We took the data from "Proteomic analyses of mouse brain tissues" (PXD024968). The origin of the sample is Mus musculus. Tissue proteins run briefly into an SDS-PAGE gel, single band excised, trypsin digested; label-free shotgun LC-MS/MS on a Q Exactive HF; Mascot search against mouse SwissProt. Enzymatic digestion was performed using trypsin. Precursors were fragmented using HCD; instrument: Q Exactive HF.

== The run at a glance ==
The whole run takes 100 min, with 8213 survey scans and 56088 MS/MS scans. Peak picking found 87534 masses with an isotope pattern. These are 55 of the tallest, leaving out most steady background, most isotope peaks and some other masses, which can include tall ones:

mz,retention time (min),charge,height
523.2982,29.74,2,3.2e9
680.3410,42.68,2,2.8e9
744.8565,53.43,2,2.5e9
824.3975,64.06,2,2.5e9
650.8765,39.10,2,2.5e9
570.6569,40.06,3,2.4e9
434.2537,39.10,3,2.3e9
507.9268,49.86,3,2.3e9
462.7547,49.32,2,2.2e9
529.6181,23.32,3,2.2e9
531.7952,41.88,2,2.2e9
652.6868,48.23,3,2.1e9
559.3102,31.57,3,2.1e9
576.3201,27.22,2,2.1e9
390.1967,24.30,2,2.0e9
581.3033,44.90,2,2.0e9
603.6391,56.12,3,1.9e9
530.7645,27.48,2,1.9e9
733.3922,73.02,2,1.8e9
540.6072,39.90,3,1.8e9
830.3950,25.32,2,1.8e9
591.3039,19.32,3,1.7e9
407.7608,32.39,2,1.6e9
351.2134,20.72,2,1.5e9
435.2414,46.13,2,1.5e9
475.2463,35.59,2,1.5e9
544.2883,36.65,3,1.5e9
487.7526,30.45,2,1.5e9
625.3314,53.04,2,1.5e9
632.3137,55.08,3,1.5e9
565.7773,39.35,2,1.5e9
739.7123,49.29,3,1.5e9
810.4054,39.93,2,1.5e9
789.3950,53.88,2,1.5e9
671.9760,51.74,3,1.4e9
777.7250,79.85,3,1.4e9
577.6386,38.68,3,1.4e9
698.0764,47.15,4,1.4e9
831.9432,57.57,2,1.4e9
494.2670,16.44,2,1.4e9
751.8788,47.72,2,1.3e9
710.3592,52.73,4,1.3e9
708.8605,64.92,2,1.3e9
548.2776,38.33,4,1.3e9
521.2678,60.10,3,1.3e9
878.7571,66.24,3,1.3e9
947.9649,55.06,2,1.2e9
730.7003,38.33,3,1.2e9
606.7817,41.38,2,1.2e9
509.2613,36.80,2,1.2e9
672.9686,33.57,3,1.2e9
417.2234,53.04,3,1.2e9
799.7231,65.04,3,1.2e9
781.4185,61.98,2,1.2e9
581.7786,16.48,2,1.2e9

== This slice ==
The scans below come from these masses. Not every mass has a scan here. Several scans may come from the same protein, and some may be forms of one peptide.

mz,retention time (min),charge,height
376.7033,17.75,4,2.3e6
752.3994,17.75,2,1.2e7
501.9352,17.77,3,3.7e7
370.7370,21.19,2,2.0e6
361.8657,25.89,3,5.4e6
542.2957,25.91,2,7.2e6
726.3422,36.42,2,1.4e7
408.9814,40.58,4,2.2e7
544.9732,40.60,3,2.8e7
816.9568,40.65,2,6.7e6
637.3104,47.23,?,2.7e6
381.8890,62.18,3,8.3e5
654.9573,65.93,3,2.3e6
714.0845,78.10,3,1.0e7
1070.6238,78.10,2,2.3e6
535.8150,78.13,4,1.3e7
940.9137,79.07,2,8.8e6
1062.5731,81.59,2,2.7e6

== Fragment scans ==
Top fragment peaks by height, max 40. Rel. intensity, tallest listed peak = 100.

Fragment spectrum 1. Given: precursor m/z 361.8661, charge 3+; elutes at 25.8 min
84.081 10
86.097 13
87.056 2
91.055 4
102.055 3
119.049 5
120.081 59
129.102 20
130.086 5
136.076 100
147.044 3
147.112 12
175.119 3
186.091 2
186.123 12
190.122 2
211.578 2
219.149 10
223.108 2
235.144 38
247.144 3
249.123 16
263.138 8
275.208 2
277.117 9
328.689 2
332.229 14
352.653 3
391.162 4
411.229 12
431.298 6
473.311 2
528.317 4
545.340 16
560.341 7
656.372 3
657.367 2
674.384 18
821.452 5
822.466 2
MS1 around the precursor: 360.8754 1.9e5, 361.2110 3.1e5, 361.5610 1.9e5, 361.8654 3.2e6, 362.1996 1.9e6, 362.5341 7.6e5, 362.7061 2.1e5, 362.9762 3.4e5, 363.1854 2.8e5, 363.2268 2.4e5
Identified fragments:
* 84.081 = Imm-K-NH3
* 87.056 = Imm-N
* 102.055 = Imm-E
* 120.081 = Imm-F
* 129.102 = y1-H2O
* 130.086 = y1-NH3
* 136.076 = Imm-Y
* 147.112 = y1
* 186.123 = internal GK
* 219.149 = internal VF-CO
* 235.144 = a2
* 247.144 = internal VF
* 249.123 = internal FE-CO
* 263.138 = b2
* 275.208 = y2
* 277.117 = internal FE
* 328.689 = y6-H2O(2+)
* 332.229 = y3
* 391.162 = internal FEN
* 411.229 = y7(2+)
* 431.298 = y4
* 528.317 = y5-NH3
* 545.340 = y5
* 656.372 = y6-H2O
* 674.384 = y6
* 821.452 = y7
Peptide call: YVFENVGKK
ID confidence: 99%
Other possibilities: -
Source protein: Myosin-binding protein C, fast-type (Mybpc2, Q5XKE0)

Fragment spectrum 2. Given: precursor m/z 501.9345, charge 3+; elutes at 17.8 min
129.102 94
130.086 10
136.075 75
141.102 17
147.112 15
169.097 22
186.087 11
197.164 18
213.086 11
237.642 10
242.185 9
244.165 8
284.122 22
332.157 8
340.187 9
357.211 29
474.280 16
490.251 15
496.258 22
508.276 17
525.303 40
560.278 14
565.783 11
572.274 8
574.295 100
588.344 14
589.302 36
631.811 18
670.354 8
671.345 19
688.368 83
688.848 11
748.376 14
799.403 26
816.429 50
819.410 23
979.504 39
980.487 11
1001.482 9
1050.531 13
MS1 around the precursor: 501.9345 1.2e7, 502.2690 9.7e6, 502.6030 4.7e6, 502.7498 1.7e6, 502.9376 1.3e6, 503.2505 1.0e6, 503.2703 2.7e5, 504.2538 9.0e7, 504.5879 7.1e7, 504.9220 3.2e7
Identified fragments:
* 129.102 = y1-H2O
* 130.086 = y1-NH3
* 136.075 = Imm-Y
* 141.102 = internal PA-CO
* 147.112 = y1
* 169.097 = internal PA
* 213.086 = internal DP
* 237.642 = y4(2+)
* 242.185 = b2
* 284.122 = internal DPA
* 332.157 = internal PAY
* 340.187 = b3-NH3
* 357.211 = b3
* 474.280 = y4
* 490.251 = y8(2+)
* 496.258 = prec-NH3(3+)
* 508.276 = b5-NH3
* 525.303 = b5
* 565.783 = y10-NH3(2+)
* 572.274 = y5-NH3
* 574.295 = y10(2+)
* 589.302 = y5
* 631.811 = y11(2+)
* 670.354 = b6-H2O
* 671.345 = b6-NH3
* 688.368 = b6
* 799.403 = b7-NH3
* 816.429 = b7
* 979.504 = y8
* 1050.531 = y9
Peptide call: KLDPAYQVDRGNK
ID confidence: 99%
Other possibilities: -
Source protein: Myosin-binding protein C, fast-type (Mybpc2, Q5XKE0)

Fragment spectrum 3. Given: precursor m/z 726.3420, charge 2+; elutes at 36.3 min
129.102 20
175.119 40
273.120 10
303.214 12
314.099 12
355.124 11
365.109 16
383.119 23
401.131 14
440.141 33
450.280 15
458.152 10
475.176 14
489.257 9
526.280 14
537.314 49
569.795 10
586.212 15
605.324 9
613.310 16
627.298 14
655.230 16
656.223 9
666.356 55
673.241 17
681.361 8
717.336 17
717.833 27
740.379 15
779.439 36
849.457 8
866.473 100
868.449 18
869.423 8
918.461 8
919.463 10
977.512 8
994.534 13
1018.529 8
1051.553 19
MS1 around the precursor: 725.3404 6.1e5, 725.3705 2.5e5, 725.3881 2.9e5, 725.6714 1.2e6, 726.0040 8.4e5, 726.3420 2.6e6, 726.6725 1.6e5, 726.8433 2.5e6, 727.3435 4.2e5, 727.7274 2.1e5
Identified fragments:
* 175.119 = y1
* 273.120 = internal SGQ
* 303.214 = y2
* 314.099 = b3
* 383.119 = b4-H2O
* 401.131 = b4
* 440.141 = b5-H2O
* 450.280 = y3
* 458.152 = b5
* 489.257 = y8-NH3(2+)
* 526.280 = y9(2+)
* 537.314 = y4
* 569.795 = y10(2+)
* 586.212 = b6
* 613.310 = y11(2+)
* 655.230 = b7-H2O
* 666.356 = y5
* 673.241 = b7
* 717.336 = prec-H2O(2+)
* 717.833 = prec-NH3(2+)
* 779.439 = y6
* 866.473 = y7
* 977.512 = y8-NH3
* 994.534 = y8
* 1051.553 = y9
Peptide call: [-17.0265]-QDSSGQSLESFKR
ID confidence: 99%
Other possibilities: -
Source protein: Myosin-binding protein C, fast-type (Mybpc2, Q5XKE0)

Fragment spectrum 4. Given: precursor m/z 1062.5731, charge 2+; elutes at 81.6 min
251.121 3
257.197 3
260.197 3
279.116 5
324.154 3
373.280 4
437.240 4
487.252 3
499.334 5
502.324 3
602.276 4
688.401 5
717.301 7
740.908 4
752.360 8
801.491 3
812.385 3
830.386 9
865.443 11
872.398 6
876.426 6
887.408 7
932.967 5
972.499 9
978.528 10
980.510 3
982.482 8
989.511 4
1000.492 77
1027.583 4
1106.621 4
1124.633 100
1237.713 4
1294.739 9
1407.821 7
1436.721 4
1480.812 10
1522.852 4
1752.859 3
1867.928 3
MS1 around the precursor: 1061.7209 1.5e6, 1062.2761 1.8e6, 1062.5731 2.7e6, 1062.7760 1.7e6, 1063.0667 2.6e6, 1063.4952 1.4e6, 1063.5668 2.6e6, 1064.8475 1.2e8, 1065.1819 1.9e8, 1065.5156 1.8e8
Identified fragments:
* 257.197 = b2
* 260.197 = y2
* 324.154 = internal PPE
* 373.280 = y3
* 437.240 = internal IPPE
* 487.252 = b4
* 502.324 = y4
* 602.276 = b5
* 688.401 = y5
* 717.301 = b6
* 752.360 = internal PPEIWE
* 801.491 = y6
* 830.386 = b7
* 876.426 = b15(2+)
* 887.408 = b8
* 932.967 = b16(2+)
* 972.499 = a9
* 980.510 = b17-H2O(2+)
* 982.482 = b9-H2O
* 989.511 = b17(2+)
* 1000.492 = b9
* 1027.583 = y8
* 1106.621 = y9-H2O
* 1124.633 = y9
* 1237.713 = y10
* 1294.739 = y11
* 1407.821 = y12
* 1436.721 = b13
* 1522.852 = y13
* 1867.928 = y16
Peptide call: KKDDDDLGIPPEIWELLK
ID confidence: 90%
Other possibilities: -
Source protein: Myosin-binding protein C, fast-type (Mybpc2, Q5XKE0)

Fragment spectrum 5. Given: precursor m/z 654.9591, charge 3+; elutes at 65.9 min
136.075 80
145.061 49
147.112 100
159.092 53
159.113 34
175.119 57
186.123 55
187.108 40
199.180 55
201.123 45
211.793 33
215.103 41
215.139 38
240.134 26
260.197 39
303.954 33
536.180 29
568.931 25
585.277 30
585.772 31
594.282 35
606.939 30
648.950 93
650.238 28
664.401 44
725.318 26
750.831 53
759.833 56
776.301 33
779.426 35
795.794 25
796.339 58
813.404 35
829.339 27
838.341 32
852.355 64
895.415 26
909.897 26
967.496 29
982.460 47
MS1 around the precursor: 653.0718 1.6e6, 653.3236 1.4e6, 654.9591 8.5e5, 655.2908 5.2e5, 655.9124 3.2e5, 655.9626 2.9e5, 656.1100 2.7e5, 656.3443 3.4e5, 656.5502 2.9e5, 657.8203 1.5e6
Identified fragments:
* 145.061 = b2
* 147.112 = y1
* 186.123 = internal GK
* 260.197 = y2
* 536.180 = b11(2+)
* 585.277 = y11-H2O(2+)
* 585.772 = y11-NH3(2+)
* 594.282 = y11(2+)
* 606.939 = y17(3+)
* 648.950 = prec-H2O(3+)
* 650.238 = b13(2+)
* 664.401 = y6
* 750.831 = y14-H2O(2+)
* 759.833 = y14(2+)
* 776.301 = b8
* 779.426 = y7
* 795.794 = b16(2+)
* 829.339 = b9-H2O
* 909.897 = y17(2+)
Peptide call: SGDGKSEDAGELDFSGLLK, carrying a calcium ion in place of two protons (+37.947 Da) at an undetermined site
ID confidence: 90%
Other possibilities: -
Source protein: Myosin-binding protein C, fast-type (Mybpc2, Q5XKE0)

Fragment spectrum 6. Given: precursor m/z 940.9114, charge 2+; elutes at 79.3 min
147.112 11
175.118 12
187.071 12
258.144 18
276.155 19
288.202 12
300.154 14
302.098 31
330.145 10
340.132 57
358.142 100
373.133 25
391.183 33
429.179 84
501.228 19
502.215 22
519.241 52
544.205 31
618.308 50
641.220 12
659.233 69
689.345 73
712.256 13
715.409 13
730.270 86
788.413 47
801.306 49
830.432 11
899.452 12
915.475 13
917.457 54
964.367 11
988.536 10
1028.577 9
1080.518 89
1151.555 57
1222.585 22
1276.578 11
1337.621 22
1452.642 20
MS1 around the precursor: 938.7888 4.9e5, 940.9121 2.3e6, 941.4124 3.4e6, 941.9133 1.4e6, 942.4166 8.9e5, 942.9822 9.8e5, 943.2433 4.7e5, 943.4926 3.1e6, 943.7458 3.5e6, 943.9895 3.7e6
Identified fragments:
* 147.112 = y1
* 187.071 = internal AD
* 258.144 = y2-H2O
* 276.155 = y2
* 300.154 = internal LAD
* 302.098 = internal ADD
* 330.145 = a3
* 340.132 = b3-H2O
* 358.142 = b3
* 373.133 = internal QDE
* 391.183 = y3
* 429.179 = b4
* 501.228 = y4-H2O
* 502.215 = y4-NH3
* 519.241 = y4
* 544.205 = b5
* 618.308 = y5
* 641.220 = b6-H2O
* 659.233 = b6
* 689.345 = y6
* 712.256 = b7-H2O
* 730.270 = b7
* 788.413 = y7
* 801.306 = b8
* 899.452 = y8-H2O
* 917.457 = y8
* 964.367 = b9
* 1080.518 = y9
* 1151.555 = y10
* 1222.585 = y11
* 1337.621 = y12
* 1452.642 = y13
Peptide call: C[+39.9949]TLADDAAYEVAVQDEK
ID confidence: 70%
Other possibilities: -
Source protein: Myosin-binding protein C, fast-type (Mybpc2, Q5XKE0), if the peptide is right

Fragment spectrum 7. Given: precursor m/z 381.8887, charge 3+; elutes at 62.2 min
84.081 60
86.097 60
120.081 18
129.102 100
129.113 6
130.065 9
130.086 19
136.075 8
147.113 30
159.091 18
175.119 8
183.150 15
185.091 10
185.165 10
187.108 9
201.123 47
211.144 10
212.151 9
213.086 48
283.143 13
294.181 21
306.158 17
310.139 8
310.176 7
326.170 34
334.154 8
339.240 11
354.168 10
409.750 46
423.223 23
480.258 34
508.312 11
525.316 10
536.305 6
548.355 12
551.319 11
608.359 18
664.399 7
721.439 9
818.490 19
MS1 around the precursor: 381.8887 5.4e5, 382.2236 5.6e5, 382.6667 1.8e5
Identified fragments:
* 84.081 = Imm-K-NH3
* 86.097 = Imm-L/I
* 120.081 = Imm-F
* 129.102 = y1-H2O
* 130.086 = y1-NH3
* 147.113 = y1
* 159.091 = Imm-W
* 183.150 = internal LP-CO
* 185.091 = a2
* 211.144 = internal LP
* 213.086 = b2
* 294.181 = y2
* 306.158 = internal WF-CO
* 326.170 = b3
* 334.154 = internal WF
* 339.240 = internal PLK
* 409.750 = y6(2+)
* 423.223 = b4
* 480.258 = y3
* 508.312 = a5
* 525.316 = internal PLKW
* 536.305 = b5
* 608.359 = y4
* 664.399 = b6
* 721.439 = y5
* 818.490 = y6
Peptide call: PDLPLKWFK
ID confidence: 99%
Other possibilities: -
Source protein: Myosin-binding protein C, fast-type (Mybpc2, Q5XKE0)

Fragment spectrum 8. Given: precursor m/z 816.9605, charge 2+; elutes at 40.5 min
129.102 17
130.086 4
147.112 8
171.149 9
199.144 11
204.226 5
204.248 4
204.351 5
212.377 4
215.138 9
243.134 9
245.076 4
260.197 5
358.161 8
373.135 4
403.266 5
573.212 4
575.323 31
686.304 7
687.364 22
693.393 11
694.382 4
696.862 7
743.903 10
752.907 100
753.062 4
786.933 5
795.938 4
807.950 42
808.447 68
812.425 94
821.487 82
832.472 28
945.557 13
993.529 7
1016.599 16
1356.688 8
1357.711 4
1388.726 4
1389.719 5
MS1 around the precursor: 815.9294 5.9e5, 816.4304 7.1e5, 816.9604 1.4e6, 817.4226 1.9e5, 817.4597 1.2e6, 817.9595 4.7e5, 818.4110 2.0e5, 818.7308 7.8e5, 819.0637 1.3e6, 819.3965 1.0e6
Identified fragments:
* 129.102 = y1-H2O
* 130.086 = y1-NH3
* 147.112 = y1
* 171.149 = a2
* 199.144 = b2
* 260.197 = y2
* 575.323 = y9(2+)
* 687.364 = b12(2+)
* 743.903 = b13(2+)
* 807.950 = prec-H2O(2+)
* 808.447 = prec-NH3(2+)
* 812.425 = b8
* 821.487 = y6
* 993.529 = y8
* 1356.688 = b12-NH3
Peptide call: VVLGDRGDYRLEIK
ID confidence: 90%
Other possibilities: -
Source protein: Myosin-binding protein C, fast-type (Mybpc2, Q5XKE0)
Apparently also in the isolation window: IEDEQALGMQLQKK, 2+, precursor 815.93. Ions: b2 243.134, b3 358.161, y3 403.266, y7 832.472, y8 945.557, y12 1388.726

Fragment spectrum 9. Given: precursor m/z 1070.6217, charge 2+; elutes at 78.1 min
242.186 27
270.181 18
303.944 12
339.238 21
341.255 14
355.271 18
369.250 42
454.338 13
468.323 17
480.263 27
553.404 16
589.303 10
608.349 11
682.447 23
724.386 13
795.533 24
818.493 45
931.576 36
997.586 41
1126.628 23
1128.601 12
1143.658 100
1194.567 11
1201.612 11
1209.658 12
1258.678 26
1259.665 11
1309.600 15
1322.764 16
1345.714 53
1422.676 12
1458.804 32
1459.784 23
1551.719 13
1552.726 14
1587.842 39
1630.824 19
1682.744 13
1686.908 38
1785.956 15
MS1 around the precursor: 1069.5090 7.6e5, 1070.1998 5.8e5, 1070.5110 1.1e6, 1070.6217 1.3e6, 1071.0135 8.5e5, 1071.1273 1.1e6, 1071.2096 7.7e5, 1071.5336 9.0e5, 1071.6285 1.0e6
Compared with scan 7, this peptide measures about 996.58 Da heavier. Recurring here: that scan's y3, y4 and y6. Moved by the same mass: that scan's b2 to 1209.658 (b11 here), b3 to 1322.764 (b12 here).
Identified fragments:
* 242.186 = b2
* 339.238 = internal PLK
* 341.255 = internal KLV
* 355.271 = b3
* 454.338 = b4
* 480.263 = y3
* 553.404 = b5
* 608.349 = y4
* 682.447 = b6
* 795.533 = b7
* 818.493 = y6
* 931.576 = y7
* 997.586 = b9
* 1126.628 = y9-NH3
* 1143.658 = y9
* 1209.658 = b11
* 1258.678 = y10
* 1322.764 = b12
* 1345.714 = y11
* 1458.804 = y12
* 1587.842 = y13
* 1686.908 = y14
* 1785.956 = y15
Peptide call: IKLVVEISDPDLPLKWFK
ID confidence: 99%
Other possibilities: -
Source protein: Myosin-binding protein C, fast-type (Mybpc2, Q5XKE0)
Apparently also in the isolation window: SELKMEIDDLASNMETVSK, 2+, precursor 1070.52. Ions: b5 589.303, y11 1194.567, y12 1309.600, y13 1422.676, y14 1551.719

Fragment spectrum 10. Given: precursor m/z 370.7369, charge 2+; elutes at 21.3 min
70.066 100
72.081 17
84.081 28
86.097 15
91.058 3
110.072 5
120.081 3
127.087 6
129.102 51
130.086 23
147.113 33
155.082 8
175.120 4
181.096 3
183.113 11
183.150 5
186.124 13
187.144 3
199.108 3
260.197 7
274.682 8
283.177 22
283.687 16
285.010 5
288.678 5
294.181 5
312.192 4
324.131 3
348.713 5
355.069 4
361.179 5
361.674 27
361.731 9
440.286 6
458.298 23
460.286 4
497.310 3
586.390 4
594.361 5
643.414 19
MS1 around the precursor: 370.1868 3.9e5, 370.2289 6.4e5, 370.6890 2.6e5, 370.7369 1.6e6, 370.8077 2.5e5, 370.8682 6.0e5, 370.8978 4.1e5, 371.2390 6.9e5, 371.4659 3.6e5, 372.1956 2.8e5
Identified fragments:
* 70.066 = Imm-P
* 84.081 = Imm-K-NH3
* 86.097 = Imm-L/I
* 127.087 = a2
* 129.102 = y1-H2O
* 130.086 = y1-NH3
* 147.113 = y1
* 155.082 = b2
* 181.096 = internal PT-H2O
* 186.124 = internal GK
* 199.108 = internal PT
* 260.197 = y2
* 283.177 = b3
* 288.678 = b6-H2O(2+)
* 294.181 = internal PTI-H2O
* 312.192 = internal PTI
* 361.731 = prec-H2O(2+)
* 440.286 = y4-H2O
* 458.298 = y4
* 586.390 = y5
* 594.361 = b6
* 643.414 = y6
Peptide call: PGKPTIK
ID confidence: 98%
Other possibilities: -
Source protein: Myosin-binding protein C, fast-type (Mybpc2, Q5XKE0)

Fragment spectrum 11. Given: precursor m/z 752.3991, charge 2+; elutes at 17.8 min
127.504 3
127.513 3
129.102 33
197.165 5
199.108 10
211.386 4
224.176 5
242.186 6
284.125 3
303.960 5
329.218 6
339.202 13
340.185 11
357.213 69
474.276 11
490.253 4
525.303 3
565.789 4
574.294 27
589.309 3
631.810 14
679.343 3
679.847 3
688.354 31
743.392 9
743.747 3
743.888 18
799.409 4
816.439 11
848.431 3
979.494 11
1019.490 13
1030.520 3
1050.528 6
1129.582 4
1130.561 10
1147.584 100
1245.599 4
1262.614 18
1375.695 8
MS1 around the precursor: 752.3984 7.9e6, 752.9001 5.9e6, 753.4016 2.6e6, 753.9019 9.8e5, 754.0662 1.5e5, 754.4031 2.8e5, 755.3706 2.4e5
The same neutral mass as scan 2, in a different charge state and at about the same time. The peaks in common include scan 2's b5, y4, y5, y8, y8(2+), y9, y10(2+) and y11(2+).
Identified fragments:
* 129.102 = y1-H2O
* 224.176 = b2-H2O
* 242.186 = b2
* 284.125 = internal DPA
* 329.218 = a3
* 339.202 = b3-H2O
* 340.185 = b3-NH3
* 357.213 = b3
* 474.276 = y4
* 490.253 = y8(2+)
* 525.303 = b5
* 565.789 = y10-NH3(2+)
* 574.294 = y10(2+)
* 589.309 = y5
* 631.810 = y11(2+)
* 679.343 = b12(2+)
* 679.847 = y12-NH3(2+)
* 743.392 = prec-H2O(2+)
* 743.888 = prec-NH3(2+)
* 979.494 = y8
* 1030.520 = b9
* 1050.528 = y9
* 1129.582 = y10-H2O
* 1130.561 = y10-NH3
* 1147.584 = y10
* 1245.599 = y11-NH3
* 1262.614 = y11
* 1375.695 = y12
Peptide call: KLDPAYQVDRGNK
ID confidence: 99%
Other possibilities: -
Source protein: Myosin-binding protein C, fast-type (Mybpc2, Q5XKE0)

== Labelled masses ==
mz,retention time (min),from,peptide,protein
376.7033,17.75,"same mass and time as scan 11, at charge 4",KLDPAYQVDRGNK,Mybpc2
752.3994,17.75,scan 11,KLDPAYQVDRGNK,Mybpc2
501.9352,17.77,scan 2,KLDPAYQVDRGNK,Mybpc2
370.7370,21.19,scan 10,PGKPTIK,Mybpc2
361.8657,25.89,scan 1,YVFENVGKK,Mybpc2
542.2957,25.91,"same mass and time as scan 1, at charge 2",YVFENVGKK,Mybpc2
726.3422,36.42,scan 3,[-17.0265]-QDSSGQSLESFKR,Mybpc2
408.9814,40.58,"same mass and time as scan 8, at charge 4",VVLGDRGDYRLEIK,Mybpc2
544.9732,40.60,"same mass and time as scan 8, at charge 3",VVLGDRGDYRLEIK,Mybpc2
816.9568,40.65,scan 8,VVLGDRGDYRLEIK,Mybpc2
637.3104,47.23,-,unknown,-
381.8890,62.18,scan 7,PDLPLKWFK,Mybpc2
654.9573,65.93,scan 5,"SGDGKSEDAGELDFSGLLK and a calcium ion in place of two protons (+37.947 Da), position not fixed by the fragments",Mybpc2
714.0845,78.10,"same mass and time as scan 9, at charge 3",IKLVVEISDPDLPLKWFK,Mybpc2
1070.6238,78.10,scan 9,IKLVVEISDPDLPLKWFK,Mybpc2
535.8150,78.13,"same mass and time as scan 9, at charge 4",IKLVVEISDPDLPLKWFK,Mybpc2
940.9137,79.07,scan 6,C[+39.9949]TLADDAAYEVAVQDEK (uncertain),"Mybpc2, if the peptide is right"
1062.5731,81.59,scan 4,KKDDDDLGIPPEIWELLK,Mybpc2

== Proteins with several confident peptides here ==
- Scans 1, 2, 3, 4, 5, 7, 8, 9, 10 and 11: 9 peptides of Myosin-binding protein C, fast-type (Mybpc2, Q5XKE0). These scans cover residues 77-83, 122-135, 154-185, 197-214, 256-286 and 297-305 of its 1136 residues. Scan 6 may belong here too.